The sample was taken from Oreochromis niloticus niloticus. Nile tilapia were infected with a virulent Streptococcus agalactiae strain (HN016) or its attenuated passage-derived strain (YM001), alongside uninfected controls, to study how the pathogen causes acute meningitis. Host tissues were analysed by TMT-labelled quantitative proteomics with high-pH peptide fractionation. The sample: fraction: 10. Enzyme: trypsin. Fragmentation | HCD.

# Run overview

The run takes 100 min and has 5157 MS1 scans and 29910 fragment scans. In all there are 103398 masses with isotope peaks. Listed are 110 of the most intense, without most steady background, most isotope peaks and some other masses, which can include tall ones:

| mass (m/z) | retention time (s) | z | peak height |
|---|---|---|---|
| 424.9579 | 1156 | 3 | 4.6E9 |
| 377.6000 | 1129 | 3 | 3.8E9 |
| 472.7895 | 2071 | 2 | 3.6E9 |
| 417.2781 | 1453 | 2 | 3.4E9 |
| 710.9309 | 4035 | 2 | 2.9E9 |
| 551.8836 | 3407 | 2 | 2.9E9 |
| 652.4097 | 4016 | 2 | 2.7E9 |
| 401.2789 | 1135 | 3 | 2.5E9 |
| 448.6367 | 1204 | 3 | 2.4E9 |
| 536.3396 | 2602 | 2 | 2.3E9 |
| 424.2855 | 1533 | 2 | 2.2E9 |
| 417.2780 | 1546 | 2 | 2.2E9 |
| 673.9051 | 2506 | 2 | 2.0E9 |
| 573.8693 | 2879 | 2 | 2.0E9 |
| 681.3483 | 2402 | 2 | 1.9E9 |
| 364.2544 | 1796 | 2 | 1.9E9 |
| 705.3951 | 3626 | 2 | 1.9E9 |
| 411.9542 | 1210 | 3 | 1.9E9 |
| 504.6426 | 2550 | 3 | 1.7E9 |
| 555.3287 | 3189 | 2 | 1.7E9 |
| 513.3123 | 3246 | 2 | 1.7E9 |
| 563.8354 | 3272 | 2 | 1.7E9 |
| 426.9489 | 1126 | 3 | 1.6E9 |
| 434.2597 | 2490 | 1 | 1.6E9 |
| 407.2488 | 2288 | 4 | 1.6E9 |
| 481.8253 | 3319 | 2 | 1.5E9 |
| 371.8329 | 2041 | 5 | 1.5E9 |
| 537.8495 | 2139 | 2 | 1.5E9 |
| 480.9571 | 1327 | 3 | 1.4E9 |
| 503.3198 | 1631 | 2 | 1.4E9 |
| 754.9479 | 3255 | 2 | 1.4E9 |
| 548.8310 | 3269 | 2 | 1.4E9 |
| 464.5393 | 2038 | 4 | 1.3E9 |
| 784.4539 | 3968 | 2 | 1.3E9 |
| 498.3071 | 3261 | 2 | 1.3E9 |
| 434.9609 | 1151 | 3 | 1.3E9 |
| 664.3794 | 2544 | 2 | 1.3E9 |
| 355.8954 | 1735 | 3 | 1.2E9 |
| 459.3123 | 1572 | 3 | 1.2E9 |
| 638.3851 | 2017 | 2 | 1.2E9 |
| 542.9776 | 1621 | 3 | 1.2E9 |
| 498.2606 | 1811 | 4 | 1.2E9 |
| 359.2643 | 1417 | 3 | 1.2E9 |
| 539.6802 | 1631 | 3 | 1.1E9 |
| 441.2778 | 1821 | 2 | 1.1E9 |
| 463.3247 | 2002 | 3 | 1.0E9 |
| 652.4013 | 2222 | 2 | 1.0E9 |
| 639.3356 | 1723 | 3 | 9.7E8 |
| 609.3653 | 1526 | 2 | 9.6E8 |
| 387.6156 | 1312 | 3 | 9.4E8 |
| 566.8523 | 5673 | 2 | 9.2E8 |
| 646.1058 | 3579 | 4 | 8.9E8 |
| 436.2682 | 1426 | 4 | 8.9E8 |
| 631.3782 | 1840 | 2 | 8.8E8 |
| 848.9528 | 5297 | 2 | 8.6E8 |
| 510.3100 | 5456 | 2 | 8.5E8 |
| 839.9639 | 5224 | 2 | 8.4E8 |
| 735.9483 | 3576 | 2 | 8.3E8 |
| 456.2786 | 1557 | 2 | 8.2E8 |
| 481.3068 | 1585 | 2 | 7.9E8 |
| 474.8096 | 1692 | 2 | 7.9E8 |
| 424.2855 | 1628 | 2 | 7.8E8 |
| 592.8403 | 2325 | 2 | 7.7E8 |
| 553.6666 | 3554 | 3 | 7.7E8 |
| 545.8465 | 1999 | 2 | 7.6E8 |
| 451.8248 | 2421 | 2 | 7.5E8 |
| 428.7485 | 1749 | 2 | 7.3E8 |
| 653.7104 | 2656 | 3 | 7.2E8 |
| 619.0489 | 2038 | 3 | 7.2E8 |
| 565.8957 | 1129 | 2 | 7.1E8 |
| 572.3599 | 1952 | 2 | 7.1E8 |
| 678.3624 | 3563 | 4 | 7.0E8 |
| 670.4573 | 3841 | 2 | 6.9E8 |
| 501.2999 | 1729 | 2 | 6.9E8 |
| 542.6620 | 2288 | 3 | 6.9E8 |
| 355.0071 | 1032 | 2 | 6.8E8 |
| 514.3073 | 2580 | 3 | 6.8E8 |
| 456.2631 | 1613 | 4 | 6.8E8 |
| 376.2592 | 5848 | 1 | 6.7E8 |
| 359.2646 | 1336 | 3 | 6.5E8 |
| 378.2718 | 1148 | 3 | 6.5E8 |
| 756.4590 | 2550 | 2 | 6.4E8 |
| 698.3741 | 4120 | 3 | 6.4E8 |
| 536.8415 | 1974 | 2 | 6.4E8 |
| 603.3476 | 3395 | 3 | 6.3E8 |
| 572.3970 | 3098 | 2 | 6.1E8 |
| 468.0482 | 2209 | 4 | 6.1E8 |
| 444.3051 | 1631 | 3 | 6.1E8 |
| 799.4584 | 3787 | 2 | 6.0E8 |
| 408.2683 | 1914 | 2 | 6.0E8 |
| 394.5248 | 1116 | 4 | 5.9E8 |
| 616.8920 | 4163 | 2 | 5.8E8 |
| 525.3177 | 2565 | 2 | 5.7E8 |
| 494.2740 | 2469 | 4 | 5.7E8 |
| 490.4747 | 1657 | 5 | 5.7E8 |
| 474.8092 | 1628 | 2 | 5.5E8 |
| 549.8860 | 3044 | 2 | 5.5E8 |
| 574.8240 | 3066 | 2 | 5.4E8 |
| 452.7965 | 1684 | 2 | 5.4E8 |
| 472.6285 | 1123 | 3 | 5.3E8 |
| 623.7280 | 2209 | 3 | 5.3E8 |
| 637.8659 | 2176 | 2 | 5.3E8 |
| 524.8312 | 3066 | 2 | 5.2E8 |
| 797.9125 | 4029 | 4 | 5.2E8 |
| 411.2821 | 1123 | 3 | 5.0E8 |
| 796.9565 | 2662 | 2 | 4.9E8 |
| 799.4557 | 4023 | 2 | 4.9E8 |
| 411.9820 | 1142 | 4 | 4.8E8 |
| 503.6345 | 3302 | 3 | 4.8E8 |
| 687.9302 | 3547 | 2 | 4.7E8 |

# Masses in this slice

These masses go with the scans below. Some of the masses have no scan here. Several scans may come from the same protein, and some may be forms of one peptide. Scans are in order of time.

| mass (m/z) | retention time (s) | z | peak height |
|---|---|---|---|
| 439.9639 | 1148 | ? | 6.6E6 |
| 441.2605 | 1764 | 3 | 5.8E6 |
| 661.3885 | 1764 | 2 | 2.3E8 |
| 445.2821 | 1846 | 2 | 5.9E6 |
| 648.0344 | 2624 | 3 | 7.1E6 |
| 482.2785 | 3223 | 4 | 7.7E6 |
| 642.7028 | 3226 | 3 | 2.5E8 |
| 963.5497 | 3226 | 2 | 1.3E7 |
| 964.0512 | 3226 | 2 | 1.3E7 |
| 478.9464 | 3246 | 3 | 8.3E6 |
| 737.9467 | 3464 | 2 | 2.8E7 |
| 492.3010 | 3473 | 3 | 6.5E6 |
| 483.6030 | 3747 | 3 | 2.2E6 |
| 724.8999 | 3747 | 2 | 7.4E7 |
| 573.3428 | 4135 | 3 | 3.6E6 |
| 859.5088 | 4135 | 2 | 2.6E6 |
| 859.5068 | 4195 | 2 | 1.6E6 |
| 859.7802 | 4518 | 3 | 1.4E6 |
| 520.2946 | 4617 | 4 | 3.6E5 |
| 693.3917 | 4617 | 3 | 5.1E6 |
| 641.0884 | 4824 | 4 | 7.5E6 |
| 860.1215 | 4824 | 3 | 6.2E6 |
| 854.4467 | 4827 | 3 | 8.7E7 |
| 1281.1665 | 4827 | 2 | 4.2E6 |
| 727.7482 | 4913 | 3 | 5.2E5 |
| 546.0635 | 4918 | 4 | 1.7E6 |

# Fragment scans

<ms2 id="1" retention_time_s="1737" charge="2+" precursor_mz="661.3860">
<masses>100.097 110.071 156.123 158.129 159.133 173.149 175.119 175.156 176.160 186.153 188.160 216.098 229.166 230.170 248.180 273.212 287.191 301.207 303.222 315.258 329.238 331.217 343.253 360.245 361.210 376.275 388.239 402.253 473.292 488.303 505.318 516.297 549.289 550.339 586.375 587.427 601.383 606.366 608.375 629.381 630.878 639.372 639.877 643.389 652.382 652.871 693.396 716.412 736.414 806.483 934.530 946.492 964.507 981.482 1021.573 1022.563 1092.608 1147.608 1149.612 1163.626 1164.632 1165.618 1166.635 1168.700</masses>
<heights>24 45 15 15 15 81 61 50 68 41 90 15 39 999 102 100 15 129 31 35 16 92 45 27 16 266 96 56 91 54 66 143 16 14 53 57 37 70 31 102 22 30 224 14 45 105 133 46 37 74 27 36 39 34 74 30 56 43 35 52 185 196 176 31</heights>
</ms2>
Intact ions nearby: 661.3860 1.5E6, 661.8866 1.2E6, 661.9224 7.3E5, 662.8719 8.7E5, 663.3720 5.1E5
Identified fragments:
376.275,y1 +K[TMT6plex]
505.318,y2 +E
606.366,y3 +T
693.396,y4 +S
806.483,y5 +L
1021.573,y7 +SQ
301.207,b1 +[TMT6plex]-A
388.239,b2 +S
516.297,b3 +Q
629.381,b4 +L
716.412,b5 +S
273.212,a1
360.245,a2
488.303,a3
601.383,a4
652.382,precursor-18^2
652.871,precursor-17^2
230.170,intact tag
Match: [TMT6plex]-ASQLSTEK[TMT6plex] (confidence 0.99)

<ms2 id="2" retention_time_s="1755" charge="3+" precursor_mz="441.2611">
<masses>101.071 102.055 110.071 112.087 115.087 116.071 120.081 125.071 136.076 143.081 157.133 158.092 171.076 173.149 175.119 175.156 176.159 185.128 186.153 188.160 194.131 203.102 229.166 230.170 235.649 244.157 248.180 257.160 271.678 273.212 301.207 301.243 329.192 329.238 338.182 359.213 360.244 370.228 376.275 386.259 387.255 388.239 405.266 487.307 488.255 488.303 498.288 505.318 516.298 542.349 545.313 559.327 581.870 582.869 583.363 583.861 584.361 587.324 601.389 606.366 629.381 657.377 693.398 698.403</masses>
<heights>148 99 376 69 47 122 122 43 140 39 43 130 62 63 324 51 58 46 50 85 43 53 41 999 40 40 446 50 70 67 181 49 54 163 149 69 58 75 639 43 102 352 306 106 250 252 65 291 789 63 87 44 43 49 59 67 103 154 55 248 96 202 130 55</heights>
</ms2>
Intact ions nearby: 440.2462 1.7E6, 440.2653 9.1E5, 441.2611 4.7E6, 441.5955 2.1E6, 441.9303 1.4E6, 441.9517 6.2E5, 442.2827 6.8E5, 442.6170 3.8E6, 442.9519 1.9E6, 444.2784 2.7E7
The same neutral mass as scan 1, in a different charge state and at about the same time. Shared peaks include scan 1's b1, b2, b3, b4, y1, y2, y3 and y4.
Identified fragments:
376.275,y1 +K[TMT6plex]
505.318,y2 +E
606.366,y3 +T
693.398,y4 +S
301.207,b1 +[TMT6plex]-A
388.239,b2 +S
516.298,b3 +Q
629.381,b4 +L
487.307,y2-18
244.157,y2-18^2
370.228,b2-18
498.288,b3-18
698.403,b5-18
273.212,a1
360.244,a2
488.303,a3
601.389,a4
101.071,imm Q
102.055,imm E
230.170,intact tag
Match: [TMT6plex]-ASQLSTEK[TMT6plex] (confidence 0.99)

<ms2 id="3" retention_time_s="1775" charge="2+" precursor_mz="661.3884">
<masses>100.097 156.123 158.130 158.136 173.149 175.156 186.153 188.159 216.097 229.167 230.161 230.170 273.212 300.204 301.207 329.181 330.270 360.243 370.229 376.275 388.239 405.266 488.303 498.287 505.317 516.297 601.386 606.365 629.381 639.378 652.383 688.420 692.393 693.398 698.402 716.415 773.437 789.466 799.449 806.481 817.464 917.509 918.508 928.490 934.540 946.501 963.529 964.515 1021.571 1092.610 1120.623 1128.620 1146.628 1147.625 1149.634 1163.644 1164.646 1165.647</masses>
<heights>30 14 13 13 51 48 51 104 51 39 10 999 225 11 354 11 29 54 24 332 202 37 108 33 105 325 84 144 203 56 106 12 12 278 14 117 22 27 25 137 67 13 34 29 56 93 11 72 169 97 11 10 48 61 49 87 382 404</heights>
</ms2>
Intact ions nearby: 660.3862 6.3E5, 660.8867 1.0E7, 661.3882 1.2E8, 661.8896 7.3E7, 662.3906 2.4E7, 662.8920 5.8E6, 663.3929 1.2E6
Same neutral mass as scan 2, in a different charge state and at about the same time. Recurring here: that scan's b1, b2, b3, b4, y1, y2, y3 and y4.
Identified fragments:
376.275,y1 +K[TMT6plex]
505.317,y2 +E
606.365,y3 +T
693.398,y4 +S
806.481,y5 +L
934.540,y6 +Q
1021.571,y7 +S
301.207,b1 +[TMT6plex]-A
388.239,b2 +S
516.297,b3 +Q
629.381,b4 +L
716.415,b5 +S
817.464,b6 +T
946.501,b7 +E
917.509,y6-17
370.229,b2-18
498.287,b3-18
698.402,b5-18
799.449,b6-18
928.490,b7-18
273.212,a1
360.243,a2
488.303,a3
601.386,a4
688.420,a5
789.466,a6
918.508,a7
652.383,precursor-18^2
216.097,SQ internal
329.181,SQL internal
230.170,intact tag
Match: [TMT6plex]-ASQLSTEK[TMT6plex] (confidence 0.99)

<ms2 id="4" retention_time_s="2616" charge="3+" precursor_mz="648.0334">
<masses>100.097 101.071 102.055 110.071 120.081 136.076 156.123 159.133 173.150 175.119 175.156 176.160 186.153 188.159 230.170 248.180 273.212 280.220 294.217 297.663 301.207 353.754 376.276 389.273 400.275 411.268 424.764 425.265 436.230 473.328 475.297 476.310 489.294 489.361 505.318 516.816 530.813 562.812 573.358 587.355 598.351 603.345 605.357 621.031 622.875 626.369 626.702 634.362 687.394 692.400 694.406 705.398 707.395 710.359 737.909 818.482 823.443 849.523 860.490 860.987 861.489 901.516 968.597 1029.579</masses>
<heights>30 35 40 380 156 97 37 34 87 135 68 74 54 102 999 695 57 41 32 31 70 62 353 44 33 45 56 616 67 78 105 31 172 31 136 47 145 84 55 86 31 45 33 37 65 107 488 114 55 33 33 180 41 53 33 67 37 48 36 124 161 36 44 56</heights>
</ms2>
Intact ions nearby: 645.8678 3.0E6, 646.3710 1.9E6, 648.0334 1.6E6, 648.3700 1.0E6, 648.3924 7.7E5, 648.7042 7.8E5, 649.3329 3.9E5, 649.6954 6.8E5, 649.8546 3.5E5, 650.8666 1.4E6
Identified fragments:
376.276,y1 +K[TMT6plex]
505.318,y2 +E
634.362,y3 +E
705.398,y4 +A
818.482,y5 +L
294.217,b1^2 +[TMT6plex]-K[TMT6plex]
849.523,b3 +FD
425.265,b3^2
489.294,b4^2 +Q
562.812,b5^2 +M[Oxidation]
687.394,y4-18
901.516,y6-64
1029.579,y7-64
626.702,precursor-64^3
101.071,imm Q
102.055,imm E
120.081,imm F
230.170,intact tag
Match: [TMT6plex]-K[TMT6plex]FDQM[Oxidation]LAEEK[TMT6plex] (confidence 0.99)

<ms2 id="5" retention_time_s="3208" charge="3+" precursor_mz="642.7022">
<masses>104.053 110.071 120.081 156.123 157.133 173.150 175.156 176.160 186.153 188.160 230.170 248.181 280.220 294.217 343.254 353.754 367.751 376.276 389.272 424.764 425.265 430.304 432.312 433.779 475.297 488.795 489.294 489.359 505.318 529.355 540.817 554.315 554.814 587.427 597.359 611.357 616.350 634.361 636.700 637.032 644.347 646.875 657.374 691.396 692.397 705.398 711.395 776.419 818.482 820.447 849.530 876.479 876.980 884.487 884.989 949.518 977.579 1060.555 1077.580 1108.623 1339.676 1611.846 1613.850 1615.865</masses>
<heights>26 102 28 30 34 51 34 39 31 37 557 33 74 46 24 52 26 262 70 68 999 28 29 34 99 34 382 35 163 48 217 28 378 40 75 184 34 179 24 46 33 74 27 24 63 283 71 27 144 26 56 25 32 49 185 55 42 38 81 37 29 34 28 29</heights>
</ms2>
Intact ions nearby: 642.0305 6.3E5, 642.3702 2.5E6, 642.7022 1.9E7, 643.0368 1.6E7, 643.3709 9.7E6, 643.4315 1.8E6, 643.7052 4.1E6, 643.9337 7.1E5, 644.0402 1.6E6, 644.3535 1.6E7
Against scan 4, this peptide measures about 15.99 Da lighter. The peaks in common include that scan's b3, b3^2, b4^2, y1, y2, y3, y4 and y5. Moved by the same mass, divided by the ion's charge: scan 4's b5^2 to 554.814.
Identified fragments:
376.276,y1 +K[TMT6plex]
505.318,y2 +E
634.361,y3 +E
705.398,y4 +A
818.482,y5 +L
949.518,y6 +M
1077.580,y7 +Q
1339.676,y9 +FD
587.427,b1 +[TMT6plex]-K[TMT6plex]
294.217,b1^2
367.751,b2^2 +F
849.530,b3 +D
425.265,b3^2
977.579,b4 +Q
489.294,b4^2
1108.623,b5 +M
554.814,b5^2
611.357,b6^2 +L
646.875,b7^2 +A
711.395,b8^2 +E
616.350,y3-18
1060.555,y7-17
636.700,precursor-18^3
637.032,precursor-17^3
104.053,imm M
120.081,imm F
230.170,intact tag
Match: [TMT6plex]-K[TMT6plex]FDQMLAEEK[TMT6plex] (confidence 0.99)

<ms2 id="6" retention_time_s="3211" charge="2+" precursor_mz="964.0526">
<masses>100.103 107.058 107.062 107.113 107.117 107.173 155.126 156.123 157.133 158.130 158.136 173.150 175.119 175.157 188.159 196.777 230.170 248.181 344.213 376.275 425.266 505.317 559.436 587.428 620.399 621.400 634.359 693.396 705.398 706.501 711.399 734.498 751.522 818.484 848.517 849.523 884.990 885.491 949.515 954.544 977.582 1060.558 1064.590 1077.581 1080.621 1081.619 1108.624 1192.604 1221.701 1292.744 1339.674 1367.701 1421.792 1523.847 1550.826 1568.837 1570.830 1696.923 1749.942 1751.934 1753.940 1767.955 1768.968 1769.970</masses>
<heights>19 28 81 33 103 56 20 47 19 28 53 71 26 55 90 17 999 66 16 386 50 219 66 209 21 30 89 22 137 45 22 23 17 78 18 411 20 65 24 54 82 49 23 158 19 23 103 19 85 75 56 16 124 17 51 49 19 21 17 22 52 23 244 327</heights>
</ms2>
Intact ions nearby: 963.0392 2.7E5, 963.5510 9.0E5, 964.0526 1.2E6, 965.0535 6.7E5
Identified fragments:
376.275,y1 +K[TMT6plex]
505.317,y2 +E
634.359,y3 +E
705.398,y4 +A
818.484,y5 +L
949.515,y6 +M
1077.581,y7 +Q
1192.604,y8 +D
1339.674,y9 +F
587.428,b1 +[TMT6plex]-K[TMT6plex]
734.498,b2 +F
849.523,b3 +D
977.582,b4 +Q
1108.624,b5 +M
1221.701,b6 +L
1292.744,b7 +A
1421.792,b8 +E
711.399,b8^2
1550.826,b9 +E
1060.558,y7-17
559.436,a1
706.501,a2
1080.621,a5
954.544,precursor-18^2
230.170,intact tag
1081.619,a5+i
Match: [TMT6plex]-K[TMT6plex]FDQMLAEEK[TMT6plex] with an M+1 precursor (confidence 0.99)

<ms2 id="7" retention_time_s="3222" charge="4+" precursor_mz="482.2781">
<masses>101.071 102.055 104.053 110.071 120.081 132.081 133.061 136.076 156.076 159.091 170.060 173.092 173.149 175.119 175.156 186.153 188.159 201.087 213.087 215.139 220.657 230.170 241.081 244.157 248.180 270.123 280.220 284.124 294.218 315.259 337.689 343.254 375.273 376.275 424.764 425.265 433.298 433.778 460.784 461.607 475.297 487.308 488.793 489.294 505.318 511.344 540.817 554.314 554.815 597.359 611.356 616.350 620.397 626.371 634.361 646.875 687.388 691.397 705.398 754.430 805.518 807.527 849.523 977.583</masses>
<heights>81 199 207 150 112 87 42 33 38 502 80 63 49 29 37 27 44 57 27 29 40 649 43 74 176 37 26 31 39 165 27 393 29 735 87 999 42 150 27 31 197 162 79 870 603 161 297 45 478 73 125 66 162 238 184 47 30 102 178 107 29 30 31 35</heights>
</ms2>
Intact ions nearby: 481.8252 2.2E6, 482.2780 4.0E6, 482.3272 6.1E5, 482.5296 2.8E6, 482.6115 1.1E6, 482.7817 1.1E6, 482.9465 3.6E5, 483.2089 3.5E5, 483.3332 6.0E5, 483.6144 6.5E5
Same neutral mass as scan 5, in a different charge state and at about the same time. Recurring here: that scan's b4^2, b5^2, b6^2, b7^2, y1, y2, y3 and y4.
Identified fragments:
376.275,y1 +K[TMT6plex]
505.318,y2 +E
634.361,y3 +E
705.398,y4 +A
294.218,b1^2 +[TMT6plex]-K[TMT6plex]
849.523,b3 +FD
425.265,b3^2
977.583,b4 +Q
489.294,b4^2
554.815,b5^2 +M
611.356,b6^2 +L
646.875,b7^2 +A
487.308,y2-18
244.157,y2-18^2
616.350,y3-18
687.388,y4-18
173.092,AE-28 internal
201.087,AE internal
101.071,imm Q
102.055,imm E
104.053,imm M
120.081,imm F
230.170,intact tag
Match: [TMT6plex]-K[TMT6plex]FDQMLAEEK[TMT6plex] (confidence 0.99)

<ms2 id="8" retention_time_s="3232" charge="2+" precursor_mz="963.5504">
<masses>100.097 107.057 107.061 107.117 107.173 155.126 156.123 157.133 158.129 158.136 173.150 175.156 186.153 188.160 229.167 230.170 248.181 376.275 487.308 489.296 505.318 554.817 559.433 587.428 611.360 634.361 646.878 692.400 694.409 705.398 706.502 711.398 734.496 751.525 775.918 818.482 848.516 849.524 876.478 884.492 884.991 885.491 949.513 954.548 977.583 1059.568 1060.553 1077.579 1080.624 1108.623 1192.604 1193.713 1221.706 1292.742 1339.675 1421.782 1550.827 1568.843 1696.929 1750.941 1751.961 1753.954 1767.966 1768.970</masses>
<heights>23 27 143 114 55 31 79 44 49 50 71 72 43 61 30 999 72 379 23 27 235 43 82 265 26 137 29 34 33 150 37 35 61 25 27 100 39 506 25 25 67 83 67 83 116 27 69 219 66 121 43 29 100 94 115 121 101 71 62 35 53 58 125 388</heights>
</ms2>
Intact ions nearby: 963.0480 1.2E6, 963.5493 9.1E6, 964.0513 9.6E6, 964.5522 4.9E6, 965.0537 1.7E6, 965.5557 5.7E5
Same neutral mass as scan 5, at another charge and at about the same time. The peaks in common include scan 5's y1, y2, y3, y4, y5, y6, y7 and y9.
Identified fragments:
376.275,y1 +K[TMT6plex]
505.318,y2 +E
634.361,y3 +E
705.398,y4 +A
818.482,y5 +L
949.513,y6 +M
1077.579,y7 +Q
1192.604,y8 +D
1339.675,y9 +F
587.428,b1 +[TMT6plex]-K[TMT6plex]
734.496,b2 +F
849.524,b3 +D
977.583,b4 +Q
1108.623,b5 +M
554.817,b5^2
1221.706,b6 +L
611.360,b6^2
1292.742,b7 +A
646.878,b7^2
1421.782,b8 +E
711.398,b8^2
1550.827,b9 +E
775.918,b9^2
487.308,y2-18
1059.568,y7-18
1060.553,y7-17
559.433,a1
706.502,a2
1080.624,a5
1193.713,a6
954.548,precursor-18^2
230.170,intact tag
Match: [TMT6plex]-K[TMT6plex]FDQMLAEEK[TMT6plex] (confidence 0.99)

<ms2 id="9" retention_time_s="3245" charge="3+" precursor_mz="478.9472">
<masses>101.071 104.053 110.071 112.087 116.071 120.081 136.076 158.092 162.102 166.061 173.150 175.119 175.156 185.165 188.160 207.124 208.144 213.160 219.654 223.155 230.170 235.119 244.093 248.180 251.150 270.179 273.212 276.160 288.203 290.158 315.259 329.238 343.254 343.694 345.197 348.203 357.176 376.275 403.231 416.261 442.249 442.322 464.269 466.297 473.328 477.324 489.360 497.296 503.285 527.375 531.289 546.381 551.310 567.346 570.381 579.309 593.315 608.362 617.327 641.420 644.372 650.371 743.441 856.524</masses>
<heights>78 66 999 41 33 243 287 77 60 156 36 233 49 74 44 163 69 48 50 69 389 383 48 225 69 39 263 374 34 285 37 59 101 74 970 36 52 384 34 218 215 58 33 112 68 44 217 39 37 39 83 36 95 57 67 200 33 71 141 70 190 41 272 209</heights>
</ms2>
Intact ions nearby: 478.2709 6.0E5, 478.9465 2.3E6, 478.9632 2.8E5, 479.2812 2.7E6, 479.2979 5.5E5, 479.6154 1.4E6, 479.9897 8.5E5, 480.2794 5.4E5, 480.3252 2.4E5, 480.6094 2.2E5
Identified fragments:
175.119,y1 +R
288.203,y2 +L
416.261,y3 +Q
531.289,y4 +D
644.372,y5 +L
743.441,y6 +V
856.524,y7 +L
497.296,y8^2 +H
345.197,b1 +[TMT6plex]-D
442.249,b2 +P
579.309,b3 +H
290.158,b3^2
158.092,y1-17
551.310,a3
185.165,LV-28 internal
207.124,PH-28 internal
213.160,LV internal
223.155,HL-28 internal
235.119,PH internal
244.093,DQ internal
251.150,HL internal
348.203,PHL internal
357.176,LDQ internal
101.071,imm Q
110.071,imm H
112.087,imm R-17
230.170,intact tag
Match: [TMT6plex]-DPHLVLDQLR (confidence 0.99)

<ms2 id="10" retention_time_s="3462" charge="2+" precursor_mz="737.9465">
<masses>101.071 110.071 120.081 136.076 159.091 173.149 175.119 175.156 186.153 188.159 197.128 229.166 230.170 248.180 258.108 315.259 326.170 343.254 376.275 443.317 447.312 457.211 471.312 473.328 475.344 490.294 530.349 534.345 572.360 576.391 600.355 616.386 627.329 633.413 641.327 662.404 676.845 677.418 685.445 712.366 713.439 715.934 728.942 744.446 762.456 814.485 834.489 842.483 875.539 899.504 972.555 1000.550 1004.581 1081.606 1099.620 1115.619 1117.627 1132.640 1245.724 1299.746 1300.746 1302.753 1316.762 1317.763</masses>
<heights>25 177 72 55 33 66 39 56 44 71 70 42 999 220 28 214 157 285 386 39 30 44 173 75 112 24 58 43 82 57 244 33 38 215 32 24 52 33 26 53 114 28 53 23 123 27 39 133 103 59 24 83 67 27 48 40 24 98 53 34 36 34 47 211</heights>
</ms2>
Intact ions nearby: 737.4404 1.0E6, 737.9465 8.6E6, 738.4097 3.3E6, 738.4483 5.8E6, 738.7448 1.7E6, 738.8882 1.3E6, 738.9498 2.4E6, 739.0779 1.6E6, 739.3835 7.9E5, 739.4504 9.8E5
Identified fragments:
376.275,y1 +K[TMT6plex]
475.344,y2 +V
576.391,y3 +T
633.413,y4 +G
762.456,y5 +E
875.539,y6 +L
1004.581,y7 +E
1132.640,y8 +Q
343.254,b1 +[TMT6plex]-L
471.312,b2 +Q
600.355,b3 +E
713.439,b4 +L
842.483,b5 +E
899.504,b6 +G
1000.550,b7 +T
1099.620,b8 +V
616.386,y4-17
744.446,y5-18
1115.619,y8-17
1081.606,b8-18
315.259,a1
443.317,a2
572.360,a3
685.445,a4
814.485,a5
972.555,a7
728.942,precursor-18^2
258.108,QE internal
101.071,imm Q
230.170,intact tag
Match: [TMT6plex]-LQELEGTVK[TMT6plex] (confidence 0.99)

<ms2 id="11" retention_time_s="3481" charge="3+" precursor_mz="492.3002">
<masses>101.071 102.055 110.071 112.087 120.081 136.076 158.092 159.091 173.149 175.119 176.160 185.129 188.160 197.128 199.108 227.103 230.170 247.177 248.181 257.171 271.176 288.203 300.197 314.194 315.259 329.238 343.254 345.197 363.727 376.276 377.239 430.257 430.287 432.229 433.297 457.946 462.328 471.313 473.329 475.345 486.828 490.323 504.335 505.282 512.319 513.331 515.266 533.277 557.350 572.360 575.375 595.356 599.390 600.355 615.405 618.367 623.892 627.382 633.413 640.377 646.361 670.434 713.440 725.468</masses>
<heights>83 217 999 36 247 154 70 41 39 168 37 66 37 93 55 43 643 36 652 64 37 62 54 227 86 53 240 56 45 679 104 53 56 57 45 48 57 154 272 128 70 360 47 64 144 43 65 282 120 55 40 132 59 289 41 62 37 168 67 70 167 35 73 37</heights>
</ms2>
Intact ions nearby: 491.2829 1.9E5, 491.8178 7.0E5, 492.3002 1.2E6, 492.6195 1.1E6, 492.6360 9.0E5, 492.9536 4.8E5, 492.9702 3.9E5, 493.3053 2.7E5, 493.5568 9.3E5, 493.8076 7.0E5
Same neutral mass as scan 10, at another charge and at about the same time. Recurring here: that scan's b1, b2, b3, b4, y1, y2 and y4.
Identified fragments:
376.276,y1 +K[TMT6plex]
475.345,y2 +V
633.413,y4 +GT
343.254,b1 +[TMT6plex]-L
471.313,b2 +Q
600.355,b3 +E
713.440,b4 +L
615.405,y4-18
315.259,a1
572.360,a3
101.071,imm Q
102.055,imm E
230.170,intact tag
Match: [TMT6plex]-LQELEGTVK[TMT6plex] (confidence 0.99)

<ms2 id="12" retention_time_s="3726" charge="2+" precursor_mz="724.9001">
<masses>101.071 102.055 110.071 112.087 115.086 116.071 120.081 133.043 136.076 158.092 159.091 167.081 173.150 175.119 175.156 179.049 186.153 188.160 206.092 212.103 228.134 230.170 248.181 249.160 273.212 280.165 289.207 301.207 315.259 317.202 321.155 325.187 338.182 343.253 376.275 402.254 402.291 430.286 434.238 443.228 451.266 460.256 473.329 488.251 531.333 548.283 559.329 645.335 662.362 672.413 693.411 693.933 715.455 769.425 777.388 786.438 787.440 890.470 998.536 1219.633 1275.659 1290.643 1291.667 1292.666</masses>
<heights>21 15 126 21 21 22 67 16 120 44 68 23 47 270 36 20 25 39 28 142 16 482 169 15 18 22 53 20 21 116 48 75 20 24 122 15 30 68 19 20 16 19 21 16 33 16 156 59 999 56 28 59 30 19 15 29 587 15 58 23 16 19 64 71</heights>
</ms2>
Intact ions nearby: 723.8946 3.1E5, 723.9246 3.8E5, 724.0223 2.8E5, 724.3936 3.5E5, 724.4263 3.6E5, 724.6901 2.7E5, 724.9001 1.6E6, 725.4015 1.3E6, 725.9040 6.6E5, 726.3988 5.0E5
Identified fragments:
175.119,y1 +R
338.182,y2 +Y
451.266,y3 +L
662.362,y5 +PN
777.388,y6 +D
890.470,y7 +L
317.202,b1 +[TMT6plex]-S
430.286,b2 +L
559.329,b3 +E
672.413,b4 +L
787.440,b5 +D
998.536,b7 +PN
158.092,y1-17
321.155,y2-17
434.238,y3-17
548.283,y4-17
645.335,y5-17
769.425,b5-18
289.207,a1
402.291,a2
531.333,a3
212.103,PN internal
228.134,NL internal
325.187,PNL internal
488.251,PNLY internal
102.055,imm E
112.087,imm R-17
136.076,imm Y
230.170,intact tag
Match: [TMT6plex]-SLELDPNLYR (confidence 0.99)

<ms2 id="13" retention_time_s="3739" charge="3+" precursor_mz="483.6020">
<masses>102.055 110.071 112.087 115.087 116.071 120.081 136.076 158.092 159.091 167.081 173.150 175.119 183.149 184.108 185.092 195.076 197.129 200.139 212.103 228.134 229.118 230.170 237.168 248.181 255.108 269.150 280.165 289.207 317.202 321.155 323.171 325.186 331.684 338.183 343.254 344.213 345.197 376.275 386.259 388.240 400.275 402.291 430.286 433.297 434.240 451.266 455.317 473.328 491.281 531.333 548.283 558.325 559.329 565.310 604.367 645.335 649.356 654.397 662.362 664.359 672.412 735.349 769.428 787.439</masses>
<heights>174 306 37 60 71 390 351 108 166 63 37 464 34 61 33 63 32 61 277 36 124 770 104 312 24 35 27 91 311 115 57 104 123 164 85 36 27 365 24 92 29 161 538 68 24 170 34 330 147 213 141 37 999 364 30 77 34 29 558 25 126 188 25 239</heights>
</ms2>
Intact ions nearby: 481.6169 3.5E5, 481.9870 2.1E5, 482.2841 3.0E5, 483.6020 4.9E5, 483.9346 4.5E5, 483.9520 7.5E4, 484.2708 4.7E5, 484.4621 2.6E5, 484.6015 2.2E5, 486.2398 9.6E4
The same neutral mass as scan 12, at another charge and at about the same time. Recurring here: that scan's b2, b3, b4, b5, y1, y2, y3 and y5.
Identified fragments:
175.119,y1 +R
338.183,y2 +Y
451.266,y3 +L
565.310,y4 +N
662.362,y5 +P
331.684,y5^2
317.202,b1 +[TMT6plex]-S
430.286,b2 +L
559.329,b3 +E
672.412,b4 +L
787.439,b5 +D
158.092,y1-17
321.155,y2-17
434.240,y3-17
548.283,y4-17
645.335,y5-17
323.171,y5-17^2
654.397,b4-18
769.428,b5-18
289.207,a1
402.291,a2
531.333,a3
184.108,PN-28 internal
200.139,NL-28 internal
212.103,PN internal
228.134,NL internal
229.118,LD internal
325.186,PNL internal
102.055,imm E
112.087,imm R-17
136.076,imm Y
230.170,intact tag
Match: [TMT6plex]-SLELDPNLYR (confidence 0.99)

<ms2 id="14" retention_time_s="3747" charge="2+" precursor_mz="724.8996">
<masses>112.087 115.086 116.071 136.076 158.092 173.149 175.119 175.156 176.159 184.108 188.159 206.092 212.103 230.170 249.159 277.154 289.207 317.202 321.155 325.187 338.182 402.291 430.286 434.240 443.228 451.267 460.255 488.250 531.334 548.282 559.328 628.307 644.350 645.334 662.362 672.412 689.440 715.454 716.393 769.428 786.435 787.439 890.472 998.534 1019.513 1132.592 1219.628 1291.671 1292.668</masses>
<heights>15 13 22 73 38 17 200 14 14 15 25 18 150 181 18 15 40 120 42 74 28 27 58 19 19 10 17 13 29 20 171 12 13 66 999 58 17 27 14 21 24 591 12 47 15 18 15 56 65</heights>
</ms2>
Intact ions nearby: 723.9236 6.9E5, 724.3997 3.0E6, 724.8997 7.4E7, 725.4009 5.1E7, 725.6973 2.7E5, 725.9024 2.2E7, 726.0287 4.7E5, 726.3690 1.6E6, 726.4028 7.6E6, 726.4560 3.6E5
The same neutral mass as scan 13, in a different charge state and at about the same time. Recurring here: that scan's b2, b3, b4, b5, y1, y2, y3 and y5.
Identified fragments:
175.119,y1 +R
338.182,y2 +Y
451.267,y3 +L
662.362,y5 +PN
890.472,y7 +LD
1019.513,y8 +E
1132.592,y9 +L
317.202,b1 +[TMT6plex]-S
430.286,b2 +L
559.328,b3 +E
672.412,b4 +L
787.439,b5 +D
998.534,b7 +PN
158.092,y1-17
321.155,y2-17
434.240,y3-17
548.282,y4-17
645.334,y5-17
769.428,b5-18
289.207,a1
402.291,a2
531.334,a3
716.393,precursor-17^2
184.108,PN-28 internal
212.103,PN internal
249.159,LY-28 internal
277.154,LY internal
325.187,PNL internal
488.250,PNLY internal
112.087,imm R-17
136.076,imm Y
230.170,intact tag
Match: [TMT6plex]-SLELDPNLYR (confidence 0.99)

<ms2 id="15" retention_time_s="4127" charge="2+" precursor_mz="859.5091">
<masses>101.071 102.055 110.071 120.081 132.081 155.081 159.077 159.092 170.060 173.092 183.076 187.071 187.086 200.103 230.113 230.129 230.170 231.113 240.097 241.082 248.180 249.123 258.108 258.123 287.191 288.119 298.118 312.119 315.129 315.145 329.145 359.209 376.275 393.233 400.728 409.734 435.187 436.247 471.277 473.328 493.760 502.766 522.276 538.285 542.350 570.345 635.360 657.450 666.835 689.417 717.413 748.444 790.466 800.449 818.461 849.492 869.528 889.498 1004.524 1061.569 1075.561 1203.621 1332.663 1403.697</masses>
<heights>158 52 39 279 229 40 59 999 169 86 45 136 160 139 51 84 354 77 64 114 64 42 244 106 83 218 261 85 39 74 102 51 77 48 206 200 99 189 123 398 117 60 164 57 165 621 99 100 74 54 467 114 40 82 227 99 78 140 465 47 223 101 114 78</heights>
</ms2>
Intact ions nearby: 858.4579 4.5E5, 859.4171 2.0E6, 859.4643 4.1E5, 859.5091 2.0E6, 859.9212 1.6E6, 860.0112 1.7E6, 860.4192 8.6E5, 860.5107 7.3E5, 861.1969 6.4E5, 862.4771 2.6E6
Identified fragments:
376.275,y1 +K[TMT6plex]
473.328,y2 +P
657.450,y4 +AI
869.528,y6 +PN[Deamidated]
393.233,b1 +[TMT6plex]-Y
522.276,b2 +E
635.360,b3 +I
748.444,b4 +L
849.492,b5 +T
1061.569,b7 +PN[Deamidated]
102.055,imm E
230.170,intact tag
Match: [TMT6plex]-YEILTPN[Deamidated]AIPK[TMT6plex] (confidence 0.90)

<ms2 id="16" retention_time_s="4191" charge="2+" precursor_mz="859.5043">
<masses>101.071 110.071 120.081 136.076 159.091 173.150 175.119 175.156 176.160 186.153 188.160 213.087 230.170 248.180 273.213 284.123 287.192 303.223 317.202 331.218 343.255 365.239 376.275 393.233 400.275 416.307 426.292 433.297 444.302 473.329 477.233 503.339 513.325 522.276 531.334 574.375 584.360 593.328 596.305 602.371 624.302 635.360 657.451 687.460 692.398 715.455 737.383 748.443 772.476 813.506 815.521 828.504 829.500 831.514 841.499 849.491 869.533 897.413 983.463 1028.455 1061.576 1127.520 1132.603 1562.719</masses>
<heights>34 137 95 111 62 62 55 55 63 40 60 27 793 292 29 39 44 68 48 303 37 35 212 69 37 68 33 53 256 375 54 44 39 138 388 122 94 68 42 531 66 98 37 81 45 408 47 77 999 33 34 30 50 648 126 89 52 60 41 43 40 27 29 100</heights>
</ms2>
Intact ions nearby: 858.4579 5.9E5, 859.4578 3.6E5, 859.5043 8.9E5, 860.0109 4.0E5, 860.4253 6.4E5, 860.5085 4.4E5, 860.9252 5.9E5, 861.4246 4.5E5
Same precursor as scan 15. Shared peaks include scan 15's b3, b4, b5, b7, y1, y2, y4 and y6.
Identified fragments:
376.275,y1 +K[TMT6plex]
473.329,y2 +P
657.451,y4 +AI
772.476,y5 +N[Deamidated]
869.533,y6 +P
393.233,b1 +[TMT6plex]-Y
522.276,b2 +E
635.360,b3 +I
748.443,b4 +L
849.491,b5 +T
1061.576,b7 +PN[Deamidated]
1132.603,b8 +A
365.239,a1
284.123,PN[Deamidated]A internal
136.076,imm Y
230.170,intact tag
Match: [TMT6plex]-YEILTPN[Deamidated]AIPK[TMT6plex] (confidence 0.98)

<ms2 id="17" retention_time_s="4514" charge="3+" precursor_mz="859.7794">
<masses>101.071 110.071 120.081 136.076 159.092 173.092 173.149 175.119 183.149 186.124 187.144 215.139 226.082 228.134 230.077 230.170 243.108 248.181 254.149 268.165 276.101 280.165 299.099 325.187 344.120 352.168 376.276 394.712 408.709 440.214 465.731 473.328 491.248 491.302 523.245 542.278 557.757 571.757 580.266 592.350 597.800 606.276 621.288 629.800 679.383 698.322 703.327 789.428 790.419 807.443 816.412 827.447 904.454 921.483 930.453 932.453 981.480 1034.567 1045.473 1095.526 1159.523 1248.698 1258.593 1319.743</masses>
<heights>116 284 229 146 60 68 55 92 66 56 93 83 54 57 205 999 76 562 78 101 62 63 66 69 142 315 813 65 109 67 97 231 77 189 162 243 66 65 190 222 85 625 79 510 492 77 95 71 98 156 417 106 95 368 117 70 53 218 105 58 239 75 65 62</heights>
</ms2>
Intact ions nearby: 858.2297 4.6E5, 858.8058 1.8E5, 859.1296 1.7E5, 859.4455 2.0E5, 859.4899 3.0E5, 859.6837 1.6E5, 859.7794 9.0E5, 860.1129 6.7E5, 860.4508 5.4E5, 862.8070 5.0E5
Identified fragments:
376.276,y1 +K[TMT6plex]
491.302,y2 +D
592.350,y3 +T
679.383,y4 +S
807.443,y5 +Q
921.483,y6 +N
1034.567,y7 +L
1248.698,y9 +TL
1319.743,y10 +A
491.248,b2 +[TMT6plex]-NM[Oxidation]
606.276,b3 +D
703.327,b4 +P
816.412,b5 +L
930.453,b6 +N
1045.473,b7 +D
1159.523,b8 +N
1258.593,b9 +V
789.428,y5-18
790.419,y5-17
904.454,y6-17
542.278,b3-64
981.480,b7-64
1095.526,b8-64
173.092,AT internal
187.144,TL-28 internal
215.139,TL internal
228.134,LN internal
230.077,ND internal
243.108,NQ internal
325.187,PLN internal
344.120,NDN internal
440.214,DPLN internal
101.071,imm Q
230.170,intact tag
Match: [TMT6plex]-NM[Oxidation]DPLNDNVATLLNQSTDK[TMT6plex] (confidence 0.99)

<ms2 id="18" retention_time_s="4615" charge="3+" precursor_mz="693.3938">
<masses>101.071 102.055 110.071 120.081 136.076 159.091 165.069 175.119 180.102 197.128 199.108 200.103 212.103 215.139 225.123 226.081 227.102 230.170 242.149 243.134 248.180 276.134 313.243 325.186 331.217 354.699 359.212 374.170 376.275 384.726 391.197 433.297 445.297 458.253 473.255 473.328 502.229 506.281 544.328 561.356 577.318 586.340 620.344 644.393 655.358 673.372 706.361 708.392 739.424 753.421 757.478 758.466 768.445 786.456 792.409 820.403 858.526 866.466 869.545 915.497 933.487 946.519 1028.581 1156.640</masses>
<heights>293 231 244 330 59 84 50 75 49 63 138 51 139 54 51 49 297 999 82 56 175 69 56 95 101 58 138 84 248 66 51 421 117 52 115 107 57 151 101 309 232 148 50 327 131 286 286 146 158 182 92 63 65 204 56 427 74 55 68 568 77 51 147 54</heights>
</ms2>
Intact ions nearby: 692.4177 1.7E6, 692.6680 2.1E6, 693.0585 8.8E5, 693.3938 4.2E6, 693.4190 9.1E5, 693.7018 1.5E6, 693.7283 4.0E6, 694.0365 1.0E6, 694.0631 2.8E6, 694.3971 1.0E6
Identified fragments:
376.275,y1 +K[TMT6plex]
433.297,y2 +G
561.356,y3 +Q
708.392,y4 +M[Oxidation]
354.699,y4^2
473.255,b2 +[TMT6plex]-NE
586.340,b3 +L
673.372,b4 +S
786.456,b5 +I
915.497,b6 +E
1028.581,b7 +L
1156.640,b8 +Q
544.328,y3-17
644.393,y4-64
757.478,y5-64
858.526,y6-64
655.358,b4-18
768.445,b5-18
758.466,a5
101.071,imm Q
102.055,imm E
230.170,intact tag
Match: [TMT6plex]-NELSIELQTLM[Oxidation]QGK[TMT6plex] (confidence 0.98)

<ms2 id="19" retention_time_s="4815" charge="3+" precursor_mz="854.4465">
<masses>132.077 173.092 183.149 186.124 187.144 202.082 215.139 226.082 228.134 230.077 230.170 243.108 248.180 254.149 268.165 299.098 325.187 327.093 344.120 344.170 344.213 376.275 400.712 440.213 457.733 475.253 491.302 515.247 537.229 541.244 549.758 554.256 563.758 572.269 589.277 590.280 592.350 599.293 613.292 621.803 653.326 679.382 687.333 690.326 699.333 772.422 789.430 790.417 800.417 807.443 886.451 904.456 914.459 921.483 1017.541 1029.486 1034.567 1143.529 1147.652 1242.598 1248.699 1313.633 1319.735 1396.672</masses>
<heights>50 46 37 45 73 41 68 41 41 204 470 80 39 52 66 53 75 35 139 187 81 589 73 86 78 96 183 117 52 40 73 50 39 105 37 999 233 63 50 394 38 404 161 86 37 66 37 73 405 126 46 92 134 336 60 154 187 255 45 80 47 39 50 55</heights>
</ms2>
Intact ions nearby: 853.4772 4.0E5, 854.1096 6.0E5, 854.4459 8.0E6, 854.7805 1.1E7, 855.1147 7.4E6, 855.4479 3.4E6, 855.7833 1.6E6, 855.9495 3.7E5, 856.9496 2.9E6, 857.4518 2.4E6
Relative to scan 17, this peptide measures about 16.00 Da lighter. Shared peaks include that scan's y2, y3, y4, y5, y6, y7, y9 and y10. Shifted by that mass: that scan's b2 to 475.253, b3 to 590.280, b4 to 687.333, b5 to 800.417, b6 to 914.459.
Identified fragments:
376.275,y1 +K[TMT6plex]
491.302,y2 +D
592.350,y3 +T
679.382,y4 +S
807.443,y5 +Q
921.483,y6 +N
1034.567,y7 +L
1147.652,y8 +L
1248.699,y9 +T
1319.735,y10 +A
344.213,b1 +[TMT6plex]-N
475.253,b2 +M
590.280,b3 +D
687.333,b4 +P
800.417,b5 +L
914.459,b6 +N
1029.486,b7 +D
1143.529,b8 +N
1242.598,b9 +V
1313.633,b10 +A
789.430,y5-18
790.417,y5-17
904.456,y6-17
1017.541,y7-17
572.269,b3-18
1396.672,b11-18
772.422,a5
173.092,AT internal
187.144,TL-28 internal
202.082,ND-28 internal
215.139,TL internal
228.134,LN internal
230.077,ND internal
243.108,NQ internal
325.187,PLN internal
344.120,NDN internal
440.213,DPLN internal
554.256,PLNDN internal
653.326,PLNDNV internal
230.170,intact tag
Match: [TMT6plex]-NMDPLNDNVATLLNQSTDK[TMT6plex] (confidence 0.99)

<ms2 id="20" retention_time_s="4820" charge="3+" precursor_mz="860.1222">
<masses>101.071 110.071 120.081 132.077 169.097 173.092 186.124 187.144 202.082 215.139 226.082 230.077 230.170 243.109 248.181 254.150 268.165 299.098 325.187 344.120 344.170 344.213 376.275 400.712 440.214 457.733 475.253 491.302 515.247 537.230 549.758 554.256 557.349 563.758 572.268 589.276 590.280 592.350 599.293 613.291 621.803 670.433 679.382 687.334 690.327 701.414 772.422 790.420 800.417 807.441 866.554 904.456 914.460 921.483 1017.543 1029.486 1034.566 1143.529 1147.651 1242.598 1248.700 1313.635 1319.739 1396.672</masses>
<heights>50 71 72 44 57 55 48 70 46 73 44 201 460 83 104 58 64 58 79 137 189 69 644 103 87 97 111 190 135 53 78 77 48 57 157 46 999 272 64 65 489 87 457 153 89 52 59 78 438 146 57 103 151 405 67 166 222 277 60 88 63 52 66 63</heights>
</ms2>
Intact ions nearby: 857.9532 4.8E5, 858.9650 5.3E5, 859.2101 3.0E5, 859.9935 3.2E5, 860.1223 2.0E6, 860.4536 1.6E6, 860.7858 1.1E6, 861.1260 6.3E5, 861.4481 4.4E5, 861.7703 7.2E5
Identified fragments:
376.275,y1 +K[TMT6plex]
491.302,y2 +D
592.350,y3 +T
679.382,y4 +S
807.441,y5 +Q
921.483,y6 +N
1034.566,y7 +L
1147.651,y8 +L
1248.700,y9 +T
1319.739,y10 +A
344.213,b1 +[TMT6plex]-N
475.253,b2 +M
590.280,b3 +D
790.420,y5-17
904.456,y6-17
1017.543,y7-17
572.268,b3-18
173.092,AT internal
187.144,TL-28 internal
202.082,ND-28 internal
215.139,TL internal
230.077,ND internal
243.109,NQ internal
344.120,NDN internal
101.071,imm Q
230.170,intact tag
Match: [TMT6plex]-NMDP[Oxidation]LNDNVATLLNQSTDK[TMT6plex] with an M+1 precursor (confidence 0.90)

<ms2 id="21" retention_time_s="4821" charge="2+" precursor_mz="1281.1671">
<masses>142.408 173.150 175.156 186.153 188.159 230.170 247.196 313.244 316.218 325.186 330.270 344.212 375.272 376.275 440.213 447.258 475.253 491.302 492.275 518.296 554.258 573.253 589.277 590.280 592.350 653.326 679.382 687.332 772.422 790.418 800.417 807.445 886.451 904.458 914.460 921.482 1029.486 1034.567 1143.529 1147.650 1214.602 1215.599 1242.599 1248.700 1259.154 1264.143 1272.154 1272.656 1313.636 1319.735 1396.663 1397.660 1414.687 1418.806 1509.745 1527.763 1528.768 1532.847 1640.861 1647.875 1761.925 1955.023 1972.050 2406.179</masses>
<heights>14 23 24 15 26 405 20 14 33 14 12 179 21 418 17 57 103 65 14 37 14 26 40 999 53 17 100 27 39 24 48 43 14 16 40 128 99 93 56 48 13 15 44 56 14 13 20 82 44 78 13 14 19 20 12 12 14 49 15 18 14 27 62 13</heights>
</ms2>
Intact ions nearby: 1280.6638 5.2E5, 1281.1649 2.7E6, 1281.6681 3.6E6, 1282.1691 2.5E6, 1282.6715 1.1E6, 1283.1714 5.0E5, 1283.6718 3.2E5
The same neutral mass as scan 19, in a different charge state and at about the same time. Shared peaks include that scan's y3, y4, y5, y6, y7, y8, y9 and y10.
Identified fragments:
376.275,y1 +K[TMT6plex]
491.302,y2 +D
592.350,y3 +T
679.382,y4 +S
807.445,y5 +Q
921.482,y6 +N
1034.567,y7 +L
1147.650,y8 +L
1248.700,y9 +T
1319.735,y10 +A
1418.806,y11 +V
1532.847,y12 +N
1647.875,y13 +D
1761.925,y14 +N
1972.050,y16 +PL
344.212,b1 +[TMT6plex]-N
475.253,b2 +M
590.280,b3 +D
687.332,b4 +P
800.417,b5 +L
914.460,b6 +N
1029.486,b7 +D
1143.529,b8 +N
1242.599,b9 +V
1313.636,b10 +A
1414.687,b11 +T
1527.763,b12 +L
1640.861,b13 +L
790.418,y5-17
904.458,y6-17
1955.023,y16-17
573.253,b3-17
1396.663,b11-18
1397.660,b11-17
1509.745,b12-18
316.218,a1
447.258,a2
772.422,a5
1214.602,a9
1272.154,precursor-18^2
1272.656,precursor-17^2
325.186,PLN internal
440.213,DPLN internal
554.258,PLNDN internal
653.326,PLNDNV internal
230.170,intact tag
1215.599,a9+i
1528.768,b12+i
Match: [TMT6plex]-NMDPLNDNVATLLNQSTDK[TMT6plex] (confidence 0.99)

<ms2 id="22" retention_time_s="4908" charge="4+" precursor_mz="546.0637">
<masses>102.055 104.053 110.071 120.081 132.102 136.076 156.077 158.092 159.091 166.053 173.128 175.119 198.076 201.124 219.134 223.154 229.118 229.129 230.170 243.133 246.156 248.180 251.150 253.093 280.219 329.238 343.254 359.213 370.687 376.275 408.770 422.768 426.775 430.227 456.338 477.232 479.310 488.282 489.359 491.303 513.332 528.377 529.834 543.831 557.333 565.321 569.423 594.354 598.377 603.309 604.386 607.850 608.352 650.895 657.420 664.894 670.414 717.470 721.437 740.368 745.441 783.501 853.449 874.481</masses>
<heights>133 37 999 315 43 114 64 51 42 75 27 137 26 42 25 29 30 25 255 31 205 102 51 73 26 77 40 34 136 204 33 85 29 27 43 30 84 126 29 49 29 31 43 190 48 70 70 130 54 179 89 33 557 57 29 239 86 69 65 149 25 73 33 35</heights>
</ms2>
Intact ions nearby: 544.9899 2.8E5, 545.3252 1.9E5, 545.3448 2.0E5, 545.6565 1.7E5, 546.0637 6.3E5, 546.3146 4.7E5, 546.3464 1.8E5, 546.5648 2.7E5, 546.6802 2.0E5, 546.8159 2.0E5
Identified fragments:
175.119,y1 +R
246.156,y2 +A
488.282,y4 +LE
603.309,y5 +D
740.368,y6 +H
370.687,y6^2
853.449,y7 +L
422.768,b3^2 +[TMT6plex]-K[TMT6plex]QE
479.310,b4^2 +L
543.831,b5^2 +E
608.352,b6^2 +E
664.894,b7^2 +I
721.437,b8^2 +L
565.321,b10^3 +HD
158.092,y1-17
229.129,y2-17
201.124,DL-28 internal
223.154,LH-28 internal
229.118,DL internal
243.133,EL internal
251.150,LH internal
253.093,HD internal
102.055,imm E
110.071,imm H
230.170,intact tag
Match: [TMT6plex]-K[TMT6plex]QELEEILHDLEAR (confidence 0.99)

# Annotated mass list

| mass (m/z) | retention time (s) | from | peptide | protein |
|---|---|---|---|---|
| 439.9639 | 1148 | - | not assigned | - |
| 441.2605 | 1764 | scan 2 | [TMT6plex]-ASQLSTEK[TMT6plex] | MYH9 |
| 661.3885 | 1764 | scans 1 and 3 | [TMT6plex]-ASQLSTEK[TMT6plex] | MYH9 |
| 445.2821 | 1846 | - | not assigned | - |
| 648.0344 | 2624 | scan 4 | [TMT6plex]-K[TMT6plex]FDQM[Oxidation]LAEEK[TMT6plex] | MYH9 |
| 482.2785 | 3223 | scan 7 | [TMT6plex]-K[TMT6plex]FDQMLAEEK[TMT6plex] | MYH9 |
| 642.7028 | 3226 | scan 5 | [TMT6plex]-K[TMT6plex]FDQMLAEEK[TMT6plex] | MYH9 |
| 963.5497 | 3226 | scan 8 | [TMT6plex]-K[TMT6plex]FDQMLAEEK[TMT6plex] | MYH9 |
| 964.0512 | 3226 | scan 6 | [TMT6plex]-K[TMT6plex]FDQMLAEEK[TMT6plex] with an M+1 precursor | MYH9 |
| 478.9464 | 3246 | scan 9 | [TMT6plex]-DPHLVLDQLR | MYH9 |
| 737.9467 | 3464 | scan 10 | [TMT6plex]-LQELEGTVK[TMT6plex] | MYH9 |
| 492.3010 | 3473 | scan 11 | [TMT6plex]-LQELEGTVK[TMT6plex] | MYH9 |
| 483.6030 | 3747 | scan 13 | [TMT6plex]-SLELDPNLYR | MYH9 |
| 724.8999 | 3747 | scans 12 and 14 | [TMT6plex]-SLELDPNLYR | MYH9 |
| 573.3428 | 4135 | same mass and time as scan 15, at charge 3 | [TMT6plex]-YEILTPN[Deamidated]AIPK[TMT6plex] | MYH9 |
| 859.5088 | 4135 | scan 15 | [TMT6plex]-YEILTPN[Deamidated]AIPK[TMT6plex] | MYH9 |
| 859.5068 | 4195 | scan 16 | [TMT6plex]-YEILTPN[Deamidated]AIPK[TMT6plex] | MYH9 |
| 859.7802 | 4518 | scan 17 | [TMT6plex]-NM[Oxidation]DPLNDNVATLLNQSTDK[TMT6plex] | MYH9 |
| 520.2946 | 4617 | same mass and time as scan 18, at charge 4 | [TMT6plex]-NELSIELQTLM[Oxidation]QGK[TMT6plex] | MYH9 |
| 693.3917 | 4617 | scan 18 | [TMT6plex]-NELSIELQTLM[Oxidation]QGK[TMT6plex] | MYH9 |
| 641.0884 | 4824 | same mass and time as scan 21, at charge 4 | [TMT6plex]-NMDPLNDNVATLLNQSTDK[TMT6plex] | MYH9 |
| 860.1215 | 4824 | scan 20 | [TMT6plex]-NMDP[Oxidation]LNDNVATLLNQSTDK[TMT6plex] with an M+1 precursor | MYH9 |
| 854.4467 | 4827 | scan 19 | [TMT6plex]-NMDPLNDNVATLLNQSTDK[TMT6plex] | MYH9 |
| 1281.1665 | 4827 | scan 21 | [TMT6plex]-NMDPLNDNVATLLNQSTDK[TMT6plex] | MYH9 |
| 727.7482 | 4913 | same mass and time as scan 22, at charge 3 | [TMT6plex]-K[TMT6plex]QELEEILHDLEAR | MYH9 |
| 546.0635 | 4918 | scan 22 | [TMT6plex]-K[TMT6plex]QELEEILHDLEAR | MYH9 |

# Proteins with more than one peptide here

- Scans 1, 2, 3, 4, 5, 6, 7, 8, 9, 10, 11, 12, 13, 14, 15, 16, 17, 18, 19, 20, 21 and 22: 9 peptides of Myosin-9 (MYH9, A0A669EBV6). These scans cover residues 585-603, 711-720, 748-758, 773-782, 932-945, 953-960, 1246-1259, 1464-1473 and 1805-1813 of its 1971 residues.